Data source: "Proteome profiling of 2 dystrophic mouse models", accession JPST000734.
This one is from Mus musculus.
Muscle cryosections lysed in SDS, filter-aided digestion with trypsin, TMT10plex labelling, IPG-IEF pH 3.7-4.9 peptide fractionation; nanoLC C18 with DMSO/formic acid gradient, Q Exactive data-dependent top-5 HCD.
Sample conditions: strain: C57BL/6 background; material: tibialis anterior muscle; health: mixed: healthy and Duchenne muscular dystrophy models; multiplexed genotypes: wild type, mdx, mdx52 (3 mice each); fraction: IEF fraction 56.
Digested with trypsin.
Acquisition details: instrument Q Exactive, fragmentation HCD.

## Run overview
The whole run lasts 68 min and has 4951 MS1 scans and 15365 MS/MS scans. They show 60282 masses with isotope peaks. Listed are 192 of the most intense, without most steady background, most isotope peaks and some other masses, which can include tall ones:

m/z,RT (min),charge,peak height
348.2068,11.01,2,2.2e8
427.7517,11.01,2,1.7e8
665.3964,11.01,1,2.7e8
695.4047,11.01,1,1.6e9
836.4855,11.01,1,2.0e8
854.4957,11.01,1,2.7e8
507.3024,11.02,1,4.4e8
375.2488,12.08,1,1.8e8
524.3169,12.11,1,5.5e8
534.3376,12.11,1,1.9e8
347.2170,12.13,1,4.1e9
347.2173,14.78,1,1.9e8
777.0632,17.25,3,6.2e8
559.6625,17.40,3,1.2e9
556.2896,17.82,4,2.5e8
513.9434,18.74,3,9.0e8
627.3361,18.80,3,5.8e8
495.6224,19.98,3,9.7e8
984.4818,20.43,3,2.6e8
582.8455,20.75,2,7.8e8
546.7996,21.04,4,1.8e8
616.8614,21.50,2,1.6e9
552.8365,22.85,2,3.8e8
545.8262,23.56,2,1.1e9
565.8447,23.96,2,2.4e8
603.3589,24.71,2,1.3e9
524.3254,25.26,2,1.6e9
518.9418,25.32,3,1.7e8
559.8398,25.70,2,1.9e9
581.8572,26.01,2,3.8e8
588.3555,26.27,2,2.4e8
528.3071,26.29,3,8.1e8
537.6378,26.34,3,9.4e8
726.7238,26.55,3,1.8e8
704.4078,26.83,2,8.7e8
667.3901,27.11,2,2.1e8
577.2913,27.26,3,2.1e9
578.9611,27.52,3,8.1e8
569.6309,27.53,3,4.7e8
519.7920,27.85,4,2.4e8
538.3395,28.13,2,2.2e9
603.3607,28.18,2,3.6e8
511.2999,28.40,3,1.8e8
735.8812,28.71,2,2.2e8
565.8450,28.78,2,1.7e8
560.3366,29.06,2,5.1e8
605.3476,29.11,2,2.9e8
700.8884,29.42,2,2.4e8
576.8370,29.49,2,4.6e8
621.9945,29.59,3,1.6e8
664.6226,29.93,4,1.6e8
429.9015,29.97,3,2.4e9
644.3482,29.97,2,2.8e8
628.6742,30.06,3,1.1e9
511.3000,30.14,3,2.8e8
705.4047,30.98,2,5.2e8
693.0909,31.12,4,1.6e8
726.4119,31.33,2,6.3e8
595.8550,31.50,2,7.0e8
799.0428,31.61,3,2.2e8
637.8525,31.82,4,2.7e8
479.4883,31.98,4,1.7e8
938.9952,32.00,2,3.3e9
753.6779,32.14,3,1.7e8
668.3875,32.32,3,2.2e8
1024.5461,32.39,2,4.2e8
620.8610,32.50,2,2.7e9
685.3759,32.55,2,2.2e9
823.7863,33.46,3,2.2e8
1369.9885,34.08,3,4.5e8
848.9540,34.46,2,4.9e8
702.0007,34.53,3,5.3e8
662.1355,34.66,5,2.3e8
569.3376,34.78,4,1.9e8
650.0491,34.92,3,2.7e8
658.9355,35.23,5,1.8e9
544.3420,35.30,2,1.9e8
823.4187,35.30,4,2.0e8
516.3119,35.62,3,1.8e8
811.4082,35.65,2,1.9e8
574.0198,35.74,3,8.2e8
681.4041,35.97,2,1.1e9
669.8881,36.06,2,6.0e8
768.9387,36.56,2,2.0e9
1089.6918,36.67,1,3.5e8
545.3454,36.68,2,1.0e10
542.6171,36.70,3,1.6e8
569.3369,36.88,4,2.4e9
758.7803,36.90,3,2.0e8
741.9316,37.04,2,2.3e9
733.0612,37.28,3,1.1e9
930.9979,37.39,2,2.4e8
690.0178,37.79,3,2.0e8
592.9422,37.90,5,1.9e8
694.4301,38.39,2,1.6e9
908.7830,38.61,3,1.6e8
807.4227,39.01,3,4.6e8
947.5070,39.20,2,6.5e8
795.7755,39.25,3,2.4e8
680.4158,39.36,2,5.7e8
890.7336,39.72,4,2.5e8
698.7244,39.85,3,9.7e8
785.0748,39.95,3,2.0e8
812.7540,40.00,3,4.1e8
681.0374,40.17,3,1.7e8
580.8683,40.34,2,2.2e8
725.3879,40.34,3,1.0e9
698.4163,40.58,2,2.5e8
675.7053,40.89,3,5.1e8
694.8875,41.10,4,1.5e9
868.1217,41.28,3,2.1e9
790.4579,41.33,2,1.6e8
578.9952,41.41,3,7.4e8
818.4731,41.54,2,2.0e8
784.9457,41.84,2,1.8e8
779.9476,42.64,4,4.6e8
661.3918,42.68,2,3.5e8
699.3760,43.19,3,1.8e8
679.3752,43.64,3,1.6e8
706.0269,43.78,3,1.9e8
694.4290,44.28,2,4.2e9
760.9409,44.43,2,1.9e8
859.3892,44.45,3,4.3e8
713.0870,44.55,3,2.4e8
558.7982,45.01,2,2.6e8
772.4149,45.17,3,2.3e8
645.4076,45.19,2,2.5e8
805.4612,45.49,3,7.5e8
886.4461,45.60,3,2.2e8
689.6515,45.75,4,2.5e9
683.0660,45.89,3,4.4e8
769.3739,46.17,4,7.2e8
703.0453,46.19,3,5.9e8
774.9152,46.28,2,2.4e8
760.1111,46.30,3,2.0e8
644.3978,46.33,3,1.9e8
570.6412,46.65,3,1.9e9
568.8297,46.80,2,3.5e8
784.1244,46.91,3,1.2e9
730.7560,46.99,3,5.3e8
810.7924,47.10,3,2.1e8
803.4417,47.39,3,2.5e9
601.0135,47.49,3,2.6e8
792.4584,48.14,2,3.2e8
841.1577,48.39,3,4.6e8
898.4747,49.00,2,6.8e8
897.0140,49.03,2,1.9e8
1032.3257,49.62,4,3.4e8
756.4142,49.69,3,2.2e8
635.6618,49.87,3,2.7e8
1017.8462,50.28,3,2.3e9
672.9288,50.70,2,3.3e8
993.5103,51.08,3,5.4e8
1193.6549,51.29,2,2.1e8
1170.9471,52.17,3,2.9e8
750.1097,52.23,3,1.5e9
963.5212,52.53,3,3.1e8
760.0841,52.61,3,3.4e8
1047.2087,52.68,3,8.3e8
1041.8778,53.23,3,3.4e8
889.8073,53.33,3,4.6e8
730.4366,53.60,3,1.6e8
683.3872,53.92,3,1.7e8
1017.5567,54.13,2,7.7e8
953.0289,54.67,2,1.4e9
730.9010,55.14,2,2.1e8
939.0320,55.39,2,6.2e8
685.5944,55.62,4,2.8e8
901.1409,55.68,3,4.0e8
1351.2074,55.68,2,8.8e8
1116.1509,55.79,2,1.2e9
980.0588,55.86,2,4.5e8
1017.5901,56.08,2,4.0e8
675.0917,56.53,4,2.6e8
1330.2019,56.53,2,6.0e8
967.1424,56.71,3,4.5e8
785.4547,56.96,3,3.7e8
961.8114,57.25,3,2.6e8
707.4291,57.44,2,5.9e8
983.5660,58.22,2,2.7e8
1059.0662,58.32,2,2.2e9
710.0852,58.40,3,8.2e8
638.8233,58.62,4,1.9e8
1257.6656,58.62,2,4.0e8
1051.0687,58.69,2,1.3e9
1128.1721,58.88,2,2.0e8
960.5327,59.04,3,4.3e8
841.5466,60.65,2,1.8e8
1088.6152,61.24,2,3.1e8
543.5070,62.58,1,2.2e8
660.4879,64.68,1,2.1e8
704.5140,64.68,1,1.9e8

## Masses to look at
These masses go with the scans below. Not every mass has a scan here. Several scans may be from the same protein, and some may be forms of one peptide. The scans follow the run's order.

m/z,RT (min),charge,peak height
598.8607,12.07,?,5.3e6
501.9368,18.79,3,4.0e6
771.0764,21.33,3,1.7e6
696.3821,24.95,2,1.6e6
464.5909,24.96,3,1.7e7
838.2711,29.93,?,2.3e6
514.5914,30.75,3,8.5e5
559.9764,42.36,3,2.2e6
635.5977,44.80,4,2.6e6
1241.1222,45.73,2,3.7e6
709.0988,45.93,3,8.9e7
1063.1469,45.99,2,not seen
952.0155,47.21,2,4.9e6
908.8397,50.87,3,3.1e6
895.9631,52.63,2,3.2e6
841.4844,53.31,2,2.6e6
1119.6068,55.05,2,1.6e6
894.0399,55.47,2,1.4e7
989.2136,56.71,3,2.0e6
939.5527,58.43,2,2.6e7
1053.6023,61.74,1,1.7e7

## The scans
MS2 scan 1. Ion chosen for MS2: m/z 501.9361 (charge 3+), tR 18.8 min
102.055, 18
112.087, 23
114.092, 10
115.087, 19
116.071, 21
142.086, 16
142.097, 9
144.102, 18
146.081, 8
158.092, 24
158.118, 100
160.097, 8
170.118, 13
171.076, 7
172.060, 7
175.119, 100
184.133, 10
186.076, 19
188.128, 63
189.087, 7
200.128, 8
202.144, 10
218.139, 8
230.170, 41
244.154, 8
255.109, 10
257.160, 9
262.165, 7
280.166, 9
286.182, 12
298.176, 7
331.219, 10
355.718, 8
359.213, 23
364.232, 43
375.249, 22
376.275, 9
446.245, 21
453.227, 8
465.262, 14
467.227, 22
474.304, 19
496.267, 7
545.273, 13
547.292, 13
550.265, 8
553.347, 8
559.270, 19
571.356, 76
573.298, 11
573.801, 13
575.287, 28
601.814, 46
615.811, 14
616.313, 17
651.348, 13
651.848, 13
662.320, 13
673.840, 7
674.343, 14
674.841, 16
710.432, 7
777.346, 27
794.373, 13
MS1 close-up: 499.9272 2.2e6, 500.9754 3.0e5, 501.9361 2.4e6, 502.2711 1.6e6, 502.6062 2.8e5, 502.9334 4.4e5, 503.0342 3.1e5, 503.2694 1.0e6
Candidates:
- [+229.1629]-ESESDRPSLVR	99%
Fragment assignments:
102.055,imm. E
112.087,imm. R-NH3
158.092,y1-NH3
175.119,y1
230.170,cleaved tag
257.160,y2-NH3
280.166,PSL-H2O internal
286.182,y5++
298.176,PSL internal
331.219,a1
355.718,y6-NH3++
359.213,b1
364.232,y6++
446.245,b2
465.262,y8++
467.227,b6++
474.304,y4
547.292,a3
550.265,b8-H2O++
553.347,y5-H2O
559.270,b8++
571.356,y5
573.298,y10++
573.801,y10++ iso1
575.287,b3
615.811,b9++
616.313,b9++ iso1
662.320,b4
710.432,y6-NH3
777.346,b5

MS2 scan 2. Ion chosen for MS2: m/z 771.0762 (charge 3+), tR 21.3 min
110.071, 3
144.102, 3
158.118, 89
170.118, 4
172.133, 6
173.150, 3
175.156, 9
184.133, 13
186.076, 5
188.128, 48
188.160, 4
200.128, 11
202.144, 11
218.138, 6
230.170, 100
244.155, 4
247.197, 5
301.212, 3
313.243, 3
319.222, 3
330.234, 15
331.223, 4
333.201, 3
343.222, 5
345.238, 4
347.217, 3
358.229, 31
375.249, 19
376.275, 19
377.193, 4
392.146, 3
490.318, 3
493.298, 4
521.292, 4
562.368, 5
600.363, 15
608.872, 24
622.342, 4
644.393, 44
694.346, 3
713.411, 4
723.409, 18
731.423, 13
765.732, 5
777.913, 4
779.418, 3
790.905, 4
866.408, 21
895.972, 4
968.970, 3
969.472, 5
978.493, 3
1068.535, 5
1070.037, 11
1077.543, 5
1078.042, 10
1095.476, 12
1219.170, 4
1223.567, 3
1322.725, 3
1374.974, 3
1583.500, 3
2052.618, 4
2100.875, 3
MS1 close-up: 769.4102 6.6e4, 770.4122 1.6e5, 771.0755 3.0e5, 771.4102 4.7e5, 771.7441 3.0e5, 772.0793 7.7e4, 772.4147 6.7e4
Candidates:
- [+229.1629]-QYTEDNDQK[+229.1629]SPGNK[+229.1629]	99%
Fragment assignments:
230.170,cleaved tag
330.234,a1
358.229,b1
376.275,y1
490.318,y2
493.298,a2
521.292,b2
600.363,y7-NH3++
608.872,y7++
622.342,b3
644.393,y4
713.411,y5-H2O
723.409,y9++
731.423,y5
790.905,b9++
866.408,b5
895.972,y12++
1095.476,b7

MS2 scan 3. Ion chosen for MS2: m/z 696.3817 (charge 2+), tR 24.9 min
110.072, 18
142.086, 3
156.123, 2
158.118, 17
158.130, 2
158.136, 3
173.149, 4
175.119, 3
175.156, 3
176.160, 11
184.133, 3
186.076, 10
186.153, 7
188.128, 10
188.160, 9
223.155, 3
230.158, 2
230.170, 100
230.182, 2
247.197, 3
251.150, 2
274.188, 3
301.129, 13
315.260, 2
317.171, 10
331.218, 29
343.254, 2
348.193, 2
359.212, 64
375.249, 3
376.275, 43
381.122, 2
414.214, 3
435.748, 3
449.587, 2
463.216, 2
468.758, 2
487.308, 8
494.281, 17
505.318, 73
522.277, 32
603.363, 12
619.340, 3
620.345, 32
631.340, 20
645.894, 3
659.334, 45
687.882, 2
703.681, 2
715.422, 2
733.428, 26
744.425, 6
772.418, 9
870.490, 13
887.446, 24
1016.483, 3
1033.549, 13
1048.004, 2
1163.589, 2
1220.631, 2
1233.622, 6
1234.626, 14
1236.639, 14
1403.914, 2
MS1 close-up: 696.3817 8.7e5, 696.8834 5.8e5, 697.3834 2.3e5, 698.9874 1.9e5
Candidates:
- [+229.1629]-EYHIDEK[+229.1629]	99%
Fragment assignments:
110.072,imm. H
223.155,HI-CO internal
230.170,cleaved tag
251.150,HI internal
301.129,YH internal
331.218,a1
359.212,b1
376.275,y1
414.214,YHI internal
435.748,y5++
487.308,y2-H2O
494.281,a2
505.318,y2
522.277,b2
620.345,y3
631.340,a3
659.334,b3
715.422,y4-H2O
733.428,y4
744.425,a4
772.418,b4
870.490,y5
887.446,b5
1016.483,b6
1033.549,y6

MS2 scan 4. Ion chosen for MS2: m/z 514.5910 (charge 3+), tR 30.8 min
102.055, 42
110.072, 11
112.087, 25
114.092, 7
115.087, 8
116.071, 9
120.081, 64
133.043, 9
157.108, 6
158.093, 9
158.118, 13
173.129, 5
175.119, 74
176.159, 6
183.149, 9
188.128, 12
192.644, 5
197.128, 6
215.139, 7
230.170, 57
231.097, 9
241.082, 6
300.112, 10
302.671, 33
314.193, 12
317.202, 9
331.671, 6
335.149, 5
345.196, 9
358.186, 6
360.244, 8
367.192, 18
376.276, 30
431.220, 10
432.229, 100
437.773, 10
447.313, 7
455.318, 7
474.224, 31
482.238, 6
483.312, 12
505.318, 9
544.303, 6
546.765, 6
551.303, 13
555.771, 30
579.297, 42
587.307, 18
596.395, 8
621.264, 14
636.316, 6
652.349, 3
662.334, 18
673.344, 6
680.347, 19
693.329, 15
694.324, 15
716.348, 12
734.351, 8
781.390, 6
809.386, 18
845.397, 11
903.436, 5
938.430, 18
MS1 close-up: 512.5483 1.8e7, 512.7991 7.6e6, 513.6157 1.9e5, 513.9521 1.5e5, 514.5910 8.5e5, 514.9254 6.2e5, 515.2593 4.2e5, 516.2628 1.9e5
Candidates:
- [+229.1629]-SDFTEEIC[+57.0215]RR	99%
Fragment assignments:
102.055,imm. E
112.087,imm. R-NH3
120.081,imm. F
133.043,imm. C(cam)
157.108,y1-H2O
158.093,y1-NH3
175.119,y1
230.170,cleaved tag
231.097,TE internal
302.671,y4++
314.193,y2-NH3
317.202,b1
358.186,y5-H2O++
367.192,y5++
432.229,b2
474.224,y3-NH3
482.238,y7++
546.765,y8-H2O++
551.303,a3
555.771,y8++
579.297,b3
587.307,y4-NH3
652.349,a4
662.334,b4-H2O
680.347,b4
716.348,y5-NH3
781.390,a5
809.386,b5
845.397,y6-NH3
938.430,b6

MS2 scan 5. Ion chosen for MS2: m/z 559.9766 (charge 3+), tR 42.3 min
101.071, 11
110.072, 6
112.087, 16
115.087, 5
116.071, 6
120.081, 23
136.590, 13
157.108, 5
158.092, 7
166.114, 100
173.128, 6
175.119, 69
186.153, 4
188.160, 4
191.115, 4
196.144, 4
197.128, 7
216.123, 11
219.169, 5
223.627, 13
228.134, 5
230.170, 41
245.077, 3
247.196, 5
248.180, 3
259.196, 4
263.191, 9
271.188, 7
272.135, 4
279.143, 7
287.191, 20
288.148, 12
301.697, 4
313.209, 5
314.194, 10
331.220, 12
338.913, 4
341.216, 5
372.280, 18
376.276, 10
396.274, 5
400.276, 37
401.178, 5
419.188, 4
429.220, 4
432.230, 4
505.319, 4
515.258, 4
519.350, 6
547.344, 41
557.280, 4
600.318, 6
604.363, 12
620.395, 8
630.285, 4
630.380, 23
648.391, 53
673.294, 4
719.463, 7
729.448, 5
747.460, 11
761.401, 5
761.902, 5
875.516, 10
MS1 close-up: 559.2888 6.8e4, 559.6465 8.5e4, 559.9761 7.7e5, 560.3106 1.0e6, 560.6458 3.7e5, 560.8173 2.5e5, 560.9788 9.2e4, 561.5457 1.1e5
Candidates:
- [+229.1629]-GIFTVQIDEDRR	99%
Fragment assignments:
101.071,imm. Q
112.087,imm. R-NH3
120.081,imm. F
157.108,y1-H2O
158.092,y1-NH3
166.114,y2++
175.119,y1
223.627,y3++
228.134,VQ internal
230.170,cleaved tag
245.077,DE internal
259.196,a1
272.135,DR internal
279.143,y4-H2O++
287.191,b1
288.148,y4++
313.209,y2-H2O
314.194,y2-NH3
331.220,y2
341.216,VQI internal
372.280,a2
400.276,b2
401.178,EDR internal
429.220,y3-NH3
519.350,a3
547.344,b3
557.280,y4-H2O
620.395,a4
630.380,b4-H2O
648.391,b4
673.294,y5-NH3
719.463,a5
729.448,b5-H2O
747.460,b5
875.516,b6

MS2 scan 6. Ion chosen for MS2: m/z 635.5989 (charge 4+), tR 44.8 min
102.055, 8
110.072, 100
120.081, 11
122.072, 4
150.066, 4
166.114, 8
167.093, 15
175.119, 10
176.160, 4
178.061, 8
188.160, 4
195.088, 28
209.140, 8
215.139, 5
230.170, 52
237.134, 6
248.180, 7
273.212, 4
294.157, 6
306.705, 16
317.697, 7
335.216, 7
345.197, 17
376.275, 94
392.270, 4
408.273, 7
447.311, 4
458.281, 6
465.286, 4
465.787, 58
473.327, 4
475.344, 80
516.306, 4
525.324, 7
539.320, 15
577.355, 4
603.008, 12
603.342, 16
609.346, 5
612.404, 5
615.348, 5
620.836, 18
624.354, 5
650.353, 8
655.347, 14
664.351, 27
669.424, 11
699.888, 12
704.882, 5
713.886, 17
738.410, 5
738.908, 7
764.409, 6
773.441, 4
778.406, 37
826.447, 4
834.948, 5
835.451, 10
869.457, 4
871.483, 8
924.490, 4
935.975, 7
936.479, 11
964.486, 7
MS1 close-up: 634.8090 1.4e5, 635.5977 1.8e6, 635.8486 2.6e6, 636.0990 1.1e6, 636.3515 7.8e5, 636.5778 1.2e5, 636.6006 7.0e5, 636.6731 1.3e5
Candidates:
- [+229.1629]-DLK[+229.1629]DFM[+31.9898]SVELSDGHVK[+229.1629]	90%
Fragment assignments:
102.055,imm. E
110.072,imm. H
120.081,imm. F
167.093,GH-CO internal
195.088,GH internal
209.140,HV-CO internal
230.170,cleaved tag
237.134,HV internal
294.157,GHV internal
306.705,y3++
335.216,y4++
345.197,b1
376.275,y1
408.273,b3++
458.281,b2
465.787,b4++
475.344,y2
539.320,b5++
612.404,y3
620.836,b6++
650.353,y10++
655.347,b7-H2O++
664.351,b7++
669.424,y4
704.882,b8-H2O++
713.886,b8++
778.406,b9++
834.948,b10++
869.457,b11-H2O++
871.483,y6
935.975,b12++
936.479,b12++ iso1
964.486,b13++

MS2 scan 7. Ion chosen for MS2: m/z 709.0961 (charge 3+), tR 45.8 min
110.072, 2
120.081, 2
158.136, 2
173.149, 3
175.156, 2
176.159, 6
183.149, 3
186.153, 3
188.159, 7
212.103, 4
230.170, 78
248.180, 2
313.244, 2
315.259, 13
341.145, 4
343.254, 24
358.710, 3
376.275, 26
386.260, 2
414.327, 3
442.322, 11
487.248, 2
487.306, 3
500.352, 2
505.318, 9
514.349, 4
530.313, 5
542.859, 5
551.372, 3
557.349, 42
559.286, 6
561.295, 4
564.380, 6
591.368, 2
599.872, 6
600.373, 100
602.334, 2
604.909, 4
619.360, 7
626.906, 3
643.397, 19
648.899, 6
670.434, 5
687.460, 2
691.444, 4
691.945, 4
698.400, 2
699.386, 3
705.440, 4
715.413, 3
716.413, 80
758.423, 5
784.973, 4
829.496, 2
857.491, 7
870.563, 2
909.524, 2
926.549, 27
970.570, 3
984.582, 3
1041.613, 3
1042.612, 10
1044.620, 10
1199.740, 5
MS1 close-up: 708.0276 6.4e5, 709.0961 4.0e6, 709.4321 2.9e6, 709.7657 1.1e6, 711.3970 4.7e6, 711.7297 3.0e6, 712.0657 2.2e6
Candidates:
- [+229.1629]-LVDIK[+229.1629]GDPIPNEK[+229.1629]	90%
Fragment assignments:
212.103,PN internal
230.170,cleaved tag
315.259,a1
341.145,PNE internal
343.254,b1
358.710,y4++
376.275,y1
414.327,a2
442.322,b2
487.306,y2-H2O
505.318,y2
514.349,b5++
530.313,K[+229.1629]GD internal
542.859,b6++
557.349,b3
591.368,b7-H2O++
600.373,b7++
602.334,y3-NH3
619.360,y3
643.397,DIK[+229.1629]G internal
648.899,b8++
670.434,b4
698.400,y4-H2O
699.386,y4-NH3
705.440,b9++
716.413,y4
784.973,y10++
829.496,y5
909.524,y6-NH3
926.549,y6
1199.740,b7

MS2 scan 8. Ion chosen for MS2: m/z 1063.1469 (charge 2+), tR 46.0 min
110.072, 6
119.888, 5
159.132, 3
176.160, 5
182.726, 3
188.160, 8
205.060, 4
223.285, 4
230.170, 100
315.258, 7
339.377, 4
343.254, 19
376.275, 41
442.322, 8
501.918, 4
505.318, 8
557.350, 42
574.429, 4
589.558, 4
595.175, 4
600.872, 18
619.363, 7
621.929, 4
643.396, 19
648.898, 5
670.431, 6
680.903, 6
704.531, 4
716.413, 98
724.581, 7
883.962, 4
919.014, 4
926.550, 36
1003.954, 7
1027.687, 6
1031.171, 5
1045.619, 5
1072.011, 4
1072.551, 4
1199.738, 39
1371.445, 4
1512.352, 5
The same neutral mass as scan 7, in a different charge state and at about the same time. The peaks in common include scan 7's b4, b7, b8++, y1, y2, y3, y4 and y6.
Candidates:
- [+229.1629]-LVDIK[+229.1629]GDPIPNEK[+229.1629]	99%
Fragment assignments:
230.170,cleaved tag
315.258,a1
343.254,b1
376.275,y1
442.322,b2
505.318,y2
557.350,b3
619.363,y3
643.396,DIK[+229.1629]G internal
648.898,b8++
670.431,b4
716.413,y4
926.550,y6
1027.687,b5
1199.738,b7

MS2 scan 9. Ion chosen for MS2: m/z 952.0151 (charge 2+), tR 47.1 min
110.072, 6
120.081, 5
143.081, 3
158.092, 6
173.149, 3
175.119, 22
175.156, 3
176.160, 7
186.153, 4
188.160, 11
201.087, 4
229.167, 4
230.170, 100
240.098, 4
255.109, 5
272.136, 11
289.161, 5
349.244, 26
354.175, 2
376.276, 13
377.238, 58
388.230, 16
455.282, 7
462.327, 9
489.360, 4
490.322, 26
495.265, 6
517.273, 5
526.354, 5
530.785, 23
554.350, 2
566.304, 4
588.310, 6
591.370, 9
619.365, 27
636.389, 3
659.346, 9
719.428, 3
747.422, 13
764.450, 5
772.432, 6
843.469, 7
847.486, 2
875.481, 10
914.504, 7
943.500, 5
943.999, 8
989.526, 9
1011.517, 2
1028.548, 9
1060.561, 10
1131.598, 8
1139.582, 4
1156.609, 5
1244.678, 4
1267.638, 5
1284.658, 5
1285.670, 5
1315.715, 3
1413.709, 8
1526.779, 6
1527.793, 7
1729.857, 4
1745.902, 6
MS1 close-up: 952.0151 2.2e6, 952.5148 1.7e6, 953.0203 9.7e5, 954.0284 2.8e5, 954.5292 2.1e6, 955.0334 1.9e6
Candidates:
- [+229.1629]-FLEQQNAALAAEVNR	99%
Fragment assignments:
120.081,imm. F
143.081,AA internal
158.092,y1-NH3
175.119,y1
201.087,AE internal
230.170,cleaved tag
272.136,y2-NH3
289.161,y2
349.244,a1
377.238,b1
388.230,y3
462.327,a2
490.322,b2
517.273,y4
588.310,y5
591.370,a3
619.365,b3
659.346,y6
719.428,a4
747.422,b4
772.432,y7
843.469,y8
847.486,a5
875.481,b5
914.504,y9
943.500,precursor-NH3++
943.999,precursor-NH3++ iso1
989.526,b6
1011.517,y10-NH3
1028.548,y10
1060.561,b7
1131.598,b8
1139.582,y11-NH3
1156.609,y11
1244.678,b9
1267.638,y12-NH3
1284.658,y12
1285.670,y12 iso1
1315.715,b10
1413.709,y13
1526.779,y14
1527.793,y14 iso1

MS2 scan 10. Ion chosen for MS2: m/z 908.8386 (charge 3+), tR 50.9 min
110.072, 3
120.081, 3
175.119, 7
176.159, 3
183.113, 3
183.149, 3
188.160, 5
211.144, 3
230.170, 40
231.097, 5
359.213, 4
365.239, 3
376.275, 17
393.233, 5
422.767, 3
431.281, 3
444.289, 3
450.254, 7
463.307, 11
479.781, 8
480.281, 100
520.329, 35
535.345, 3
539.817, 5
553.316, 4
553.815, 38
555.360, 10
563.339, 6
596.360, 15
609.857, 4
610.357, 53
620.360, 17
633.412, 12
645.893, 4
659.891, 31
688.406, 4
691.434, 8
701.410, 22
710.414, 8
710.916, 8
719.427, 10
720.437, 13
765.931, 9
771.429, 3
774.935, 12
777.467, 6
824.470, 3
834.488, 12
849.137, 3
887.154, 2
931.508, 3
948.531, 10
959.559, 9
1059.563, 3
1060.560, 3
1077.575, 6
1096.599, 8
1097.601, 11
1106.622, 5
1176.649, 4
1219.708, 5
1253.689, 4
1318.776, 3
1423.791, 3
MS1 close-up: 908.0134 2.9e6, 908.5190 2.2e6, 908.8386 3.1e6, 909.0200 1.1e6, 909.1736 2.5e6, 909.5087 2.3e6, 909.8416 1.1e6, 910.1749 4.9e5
Candidates:
- [+229.1629]-EK[+229.1629]GADFLVTEVENGGSLGSK[+229.1629]	99%
Fragment assignments:
120.081,imm. F
230.170,cleaved tag
231.097,TE internal
359.213,b1
376.275,y1
422.767,b4++
463.307,y2
480.281,b5++
520.329,y3
553.815,b6++
610.357,b7++
633.412,y4
659.891,b8++
701.410,b9-H2O++
710.414,b9++
710.916,b9++ iso1
765.931,b10-H2O++
774.935,b10++
777.467,y6
824.470,b11++
834.488,y7
931.508,y8-NH3
948.531,y8
959.559,b5
1059.563,y9-H2O
1060.560,y9-H2O iso1
1077.575,y9
1106.622,b6
1176.649,y10
1219.708,b7
1318.776,b8
Likely interfering peptide: [+229.1629]-YGLGVPVESEPIVAR [z=2] - y1 175.119, b2 450.254, y5 555.360, b3 563.339, b4 620.360, b5 719.427, y10 1096.599

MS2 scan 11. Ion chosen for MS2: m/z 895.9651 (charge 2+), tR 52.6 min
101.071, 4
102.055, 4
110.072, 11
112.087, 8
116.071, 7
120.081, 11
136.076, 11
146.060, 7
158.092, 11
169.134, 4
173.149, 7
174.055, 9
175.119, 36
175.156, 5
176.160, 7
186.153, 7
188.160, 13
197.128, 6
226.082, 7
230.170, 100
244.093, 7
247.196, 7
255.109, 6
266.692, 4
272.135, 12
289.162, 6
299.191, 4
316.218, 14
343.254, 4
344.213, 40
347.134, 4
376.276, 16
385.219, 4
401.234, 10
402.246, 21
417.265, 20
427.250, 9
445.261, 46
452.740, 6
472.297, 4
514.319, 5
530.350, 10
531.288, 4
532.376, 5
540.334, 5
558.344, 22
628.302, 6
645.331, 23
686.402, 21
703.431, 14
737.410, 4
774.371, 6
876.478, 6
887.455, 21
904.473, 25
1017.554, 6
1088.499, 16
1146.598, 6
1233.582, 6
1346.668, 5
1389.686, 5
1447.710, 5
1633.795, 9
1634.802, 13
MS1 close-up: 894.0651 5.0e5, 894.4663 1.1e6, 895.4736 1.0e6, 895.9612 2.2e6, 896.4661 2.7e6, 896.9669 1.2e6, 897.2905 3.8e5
Candidates:
- [+229.1629]-NTIQW[+31.9898]LENELNR	90%
Fragment assignments:
101.071,imm. Q
102.055,imm. E
112.087,imm. R-NH3
158.092,y1-NH3
175.119,y1
226.082,EN-H2O internal
230.170,cleaved tag
244.093,EN internal
272.135,y2-NH3
289.162,y2
316.218,a1
344.213,b1
347.134,QW[+31.9898] internal
385.219,y3-NH3
402.246,y3
417.265,a2
427.250,b2-H2O
445.261,b2
530.350,a3
531.288,y4
540.334,b3-H2O
558.344,b3
628.302,y5-NH3
645.331,y5
686.402,b4
774.371,y6
876.478,a5
887.455,y7
904.473,b5
1017.554,b6
1088.499,y8-NH3
1146.598,b7
1233.582,y9
1346.668,y10
1389.686,b9
1447.710,y11

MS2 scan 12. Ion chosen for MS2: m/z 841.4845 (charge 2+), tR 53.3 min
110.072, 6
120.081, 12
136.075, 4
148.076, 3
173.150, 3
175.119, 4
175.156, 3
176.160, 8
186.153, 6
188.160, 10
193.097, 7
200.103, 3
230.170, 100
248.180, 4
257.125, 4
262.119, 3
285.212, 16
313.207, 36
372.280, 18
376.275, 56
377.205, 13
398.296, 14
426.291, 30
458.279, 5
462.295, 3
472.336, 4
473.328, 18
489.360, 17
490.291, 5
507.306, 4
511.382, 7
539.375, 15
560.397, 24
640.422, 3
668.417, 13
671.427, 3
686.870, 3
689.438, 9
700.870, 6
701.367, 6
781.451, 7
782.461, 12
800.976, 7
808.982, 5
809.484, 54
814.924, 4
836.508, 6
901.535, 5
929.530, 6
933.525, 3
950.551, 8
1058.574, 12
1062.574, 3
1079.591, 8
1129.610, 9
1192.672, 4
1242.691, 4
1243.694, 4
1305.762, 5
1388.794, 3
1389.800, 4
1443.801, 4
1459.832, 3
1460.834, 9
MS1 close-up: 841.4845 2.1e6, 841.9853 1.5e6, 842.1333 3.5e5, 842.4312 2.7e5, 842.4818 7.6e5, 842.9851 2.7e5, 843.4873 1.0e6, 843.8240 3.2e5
Candidates:
- [+229.1629]-M[+15.9949]IIENFEALK[+229.1629]	99%
Fragment assignments:
120.081,imm. F
230.170,cleaved tag
376.275,y1
377.205,b1
426.291,b2-CH4SO
462.295,a2
472.336,y2-NH3
489.360,y2
490.291,b2
539.375,b3-CH4SO
560.397,y3
668.417,b4-CH4SO
671.427,y4-H2O
689.438,y4
782.461,b5-CH4SO
809.484,precursor-CH4SO++
836.508,y5
929.530,b6-CH4SO
933.525,y6-NH3
950.551,y6
1058.574,b7-CH4SO
1062.574,y7-NH3
1079.591,y7
1129.610,b8-CH4SO
1192.672,y8
1242.691,b9-CH4SO
1243.694,b9-CH4SO iso1
1305.762,y9

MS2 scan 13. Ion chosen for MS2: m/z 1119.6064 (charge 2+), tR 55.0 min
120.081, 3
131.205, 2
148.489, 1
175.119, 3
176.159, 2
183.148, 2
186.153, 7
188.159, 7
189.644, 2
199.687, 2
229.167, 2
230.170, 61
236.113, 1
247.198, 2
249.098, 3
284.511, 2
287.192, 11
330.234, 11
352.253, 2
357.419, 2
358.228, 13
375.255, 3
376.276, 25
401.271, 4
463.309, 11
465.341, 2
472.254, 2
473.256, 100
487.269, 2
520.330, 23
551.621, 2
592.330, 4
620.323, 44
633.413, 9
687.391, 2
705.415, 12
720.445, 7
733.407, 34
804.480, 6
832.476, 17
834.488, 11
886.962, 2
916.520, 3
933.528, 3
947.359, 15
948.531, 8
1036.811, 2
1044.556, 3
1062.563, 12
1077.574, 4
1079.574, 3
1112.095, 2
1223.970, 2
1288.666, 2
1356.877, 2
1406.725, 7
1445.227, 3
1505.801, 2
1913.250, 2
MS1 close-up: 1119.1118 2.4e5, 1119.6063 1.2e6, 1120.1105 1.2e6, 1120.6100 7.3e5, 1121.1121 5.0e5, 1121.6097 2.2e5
Compared with scan 10, this peptide measures about 486.30 Da lighter. Recurring here: that scan's y1, y2, y3, y4, y7, y8 and y9. Shifted by that mass: that scan's b5 to 473.256 (b3 here), b6 to 620.323 (b4 here), b7 to 733.407 (b5 here), b8 to 832.476 (b6 here).
Candidates:
- [+229.1629]-GADFLVTEVENGGSLGSK[+229.1629]	99%
Fragment assignments:
120.081,imm. F
230.170,cleaved tag
287.192,b1
330.234,a2
358.228,b2
376.276,y1
463.309,y2
473.256,b3
520.330,y3
592.330,a4
620.323,b4
633.413,y4
705.415,a5
720.445,y5
733.407,b5
804.480,a6
832.476,b6
834.488,y7
933.528,b7
948.531,y8
1044.556,b8-H2O
1062.563,b8
1077.574,y9
1288.666,y11-NH3
1406.725,y12
1505.801,y13

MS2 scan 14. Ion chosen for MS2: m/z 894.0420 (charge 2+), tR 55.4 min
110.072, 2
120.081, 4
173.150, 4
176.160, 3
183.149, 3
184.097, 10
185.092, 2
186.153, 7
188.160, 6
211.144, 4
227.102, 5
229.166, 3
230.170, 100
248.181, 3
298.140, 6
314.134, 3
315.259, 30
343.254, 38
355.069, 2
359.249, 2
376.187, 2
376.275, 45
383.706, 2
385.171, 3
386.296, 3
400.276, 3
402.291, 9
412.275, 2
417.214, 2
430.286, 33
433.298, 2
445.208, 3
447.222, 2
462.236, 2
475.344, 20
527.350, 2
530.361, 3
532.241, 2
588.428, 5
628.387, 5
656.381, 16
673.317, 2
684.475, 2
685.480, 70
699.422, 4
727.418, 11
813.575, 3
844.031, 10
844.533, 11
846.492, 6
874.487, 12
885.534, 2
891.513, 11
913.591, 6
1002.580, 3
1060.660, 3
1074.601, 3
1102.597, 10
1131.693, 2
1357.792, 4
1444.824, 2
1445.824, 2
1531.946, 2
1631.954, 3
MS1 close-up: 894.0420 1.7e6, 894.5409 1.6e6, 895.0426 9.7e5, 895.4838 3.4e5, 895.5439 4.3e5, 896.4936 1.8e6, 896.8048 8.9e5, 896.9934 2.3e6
Candidates:
- [+229.1629]-ISPEAFK[+100.0160]PLVK[+229.1629]	90%
Fragment assignments:
120.081,imm. F
183.149,PL-CO internal
185.092,SP internal
211.144,PL internal
227.102,PE internal
230.170,cleaved tag
298.140,PEA internal
314.134,SPE internal
315.259,a1
343.254,b1
359.249,y1-NH3
376.187,FK[+100.0160] internal
376.275,y1
385.171,SPEA internal
402.291,a2
412.275,b2-H2O
430.286,b2
445.208,PEAF internal
447.222,AFK[+100.0160] internal
475.344,y2
588.428,y3
628.387,a4
656.381,b4
673.317,PEAFK[+100.0160] internal
685.480,y4
699.422,a5
727.418,b5
846.492,a6
874.487,b6
885.534,precursor-NH3++
913.591,y5
1060.660,y6
1074.601,a7
1102.597,b7
1131.693,y7
1357.792,y9
1444.824,y10
1445.824,y10 iso1

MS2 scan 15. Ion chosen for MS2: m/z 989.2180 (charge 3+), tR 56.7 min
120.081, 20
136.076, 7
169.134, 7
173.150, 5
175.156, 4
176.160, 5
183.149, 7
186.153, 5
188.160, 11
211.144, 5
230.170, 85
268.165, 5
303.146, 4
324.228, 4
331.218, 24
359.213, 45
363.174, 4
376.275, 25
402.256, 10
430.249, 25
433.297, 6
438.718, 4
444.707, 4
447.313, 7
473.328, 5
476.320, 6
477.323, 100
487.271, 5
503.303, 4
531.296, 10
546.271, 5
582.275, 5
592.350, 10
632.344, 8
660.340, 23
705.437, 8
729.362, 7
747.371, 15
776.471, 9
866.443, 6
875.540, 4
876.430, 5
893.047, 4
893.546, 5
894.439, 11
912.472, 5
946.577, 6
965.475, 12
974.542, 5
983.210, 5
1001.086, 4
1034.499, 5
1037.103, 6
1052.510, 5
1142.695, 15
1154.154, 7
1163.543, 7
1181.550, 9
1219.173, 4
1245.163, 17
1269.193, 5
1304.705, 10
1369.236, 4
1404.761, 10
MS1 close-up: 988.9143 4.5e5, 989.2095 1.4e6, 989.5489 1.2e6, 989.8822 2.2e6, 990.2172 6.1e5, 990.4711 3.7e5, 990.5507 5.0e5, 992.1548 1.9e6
Candidates: unassigned

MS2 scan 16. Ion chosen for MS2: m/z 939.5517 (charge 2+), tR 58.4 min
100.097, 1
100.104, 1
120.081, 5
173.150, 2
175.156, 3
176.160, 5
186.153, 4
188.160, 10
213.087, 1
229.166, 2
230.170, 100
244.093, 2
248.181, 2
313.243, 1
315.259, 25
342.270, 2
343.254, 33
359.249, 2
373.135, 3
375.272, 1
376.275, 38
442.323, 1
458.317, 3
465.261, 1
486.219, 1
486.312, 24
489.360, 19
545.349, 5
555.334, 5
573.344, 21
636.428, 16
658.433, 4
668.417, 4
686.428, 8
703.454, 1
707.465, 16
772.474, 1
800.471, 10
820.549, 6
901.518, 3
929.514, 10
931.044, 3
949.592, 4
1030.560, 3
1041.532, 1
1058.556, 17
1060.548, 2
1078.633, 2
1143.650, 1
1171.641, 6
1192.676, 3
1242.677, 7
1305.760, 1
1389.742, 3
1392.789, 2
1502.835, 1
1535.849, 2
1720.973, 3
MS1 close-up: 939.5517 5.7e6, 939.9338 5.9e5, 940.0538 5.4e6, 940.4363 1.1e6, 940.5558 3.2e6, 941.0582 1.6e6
Candidates:
- [+229.1629]-IE[+14.0157]SLNEEIAFLK[+229.1629]	90%
Fragment assignments:
120.081,imm. F
230.170,cleaved tag
244.093,NE internal
315.259,a1
343.254,b1
359.249,y1-NH3
373.135,NEE internal
376.275,y1
458.317,a2
486.219,LNEE internal
486.312,b2
489.360,y2
545.349,a3
555.334,b3-H2O
573.344,b3
636.428,y3
658.433,a4
668.417,b4-H2O
686.428,b4
707.465,y4
772.474,a5
800.471,b5
820.549,y5
901.518,a6
929.514,b6
931.044,precursor-NH3++
949.592,y6
1030.560,a7
1041.532,b7-NH3
1058.556,b7
1078.633,y7
1143.650,a8
1171.641,b8
1192.676,y8
1242.677,b9
1305.760,y9
1389.742,b10
1392.789,y10
1502.835,b11
1535.849,y11

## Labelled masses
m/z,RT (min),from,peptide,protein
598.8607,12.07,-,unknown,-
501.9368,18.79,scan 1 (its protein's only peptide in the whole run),[+229.1629]-ESESDRPSLVR,Eif4enif1 (rests on one peptide)
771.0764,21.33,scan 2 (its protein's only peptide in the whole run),[+229.1629]-QYTEDNDQK[+229.1629]SPGNK[+229.1629],Mios (rests on one peptide)
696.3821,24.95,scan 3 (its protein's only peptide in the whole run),[+229.1629]-EYHIDEK[+229.1629],Rad23a (rests on one peptide)
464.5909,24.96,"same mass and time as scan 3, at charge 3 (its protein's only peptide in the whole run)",[+229.1629]-EYHIDEK[+229.1629],Rad23a (rests on one peptide)
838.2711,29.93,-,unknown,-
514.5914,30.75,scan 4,[+229.1629]-SDFTEEIC[+57.0215]RR,Idh3a
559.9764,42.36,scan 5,[+229.1629]-GIFTVQIDEDRR,Lama2
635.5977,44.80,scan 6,[+229.1629]-DLK[+229.1629]DFM[+31.9898]SVELSDGHVK[+229.1629],Lama2
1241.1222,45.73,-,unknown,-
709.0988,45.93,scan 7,[+229.1629]-LVDIK[+229.1629]GDPIPNEK[+229.1629],Mug1
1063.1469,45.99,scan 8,[+229.1629]-LVDIK[+229.1629]GDPIPNEK[+229.1629],Mug1
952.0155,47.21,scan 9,[+229.1629]-FLEQQNAALAAEVNR,Des
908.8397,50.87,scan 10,[+229.1629]-EK[+229.1629]GADFLVTEVENGGSLGSK[+229.1629],Pkm
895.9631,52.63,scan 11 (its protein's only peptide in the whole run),[+229.1629]-NTIQW[+31.9898]LENELNR,Kif5b (rests on one peptide)
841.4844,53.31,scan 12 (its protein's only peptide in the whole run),[+229.1629]-M[+15.9949]IIENFEALK[+229.1629],Rbm26 (rests on one peptide)
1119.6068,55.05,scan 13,[+229.1629]-GADFLVTEVENGGSLGSK[+229.1629],Pkm
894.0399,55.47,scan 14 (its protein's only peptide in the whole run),[+229.1629]-ISPEAFK[+100.0160]PLVK[+229.1629],Dcn (rests on one peptide)
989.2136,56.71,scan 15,unknown,-
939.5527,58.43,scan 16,[+229.1629]-IE[+14.0157]SLNEEIAFLK[+229.1629],Des
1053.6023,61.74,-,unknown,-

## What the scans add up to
- Scans 5 and 6: 2 peptides of Laminin subunit alpha-2 (Lama2, Q60675). These scans cover residues 2380-2395 and 2629-2640 of its 3118 residues.
- Scans 9 and 16: 2 peptides of Desmin (Des, P31001). These scans cover residues 127-141 and 228-239 of its 469 residues.
- Scans 10 and 13: 2 peptides of Pyruvate kinase PKM (Pkm, P52480). These scans cover residues 187-206 of its 531 residues.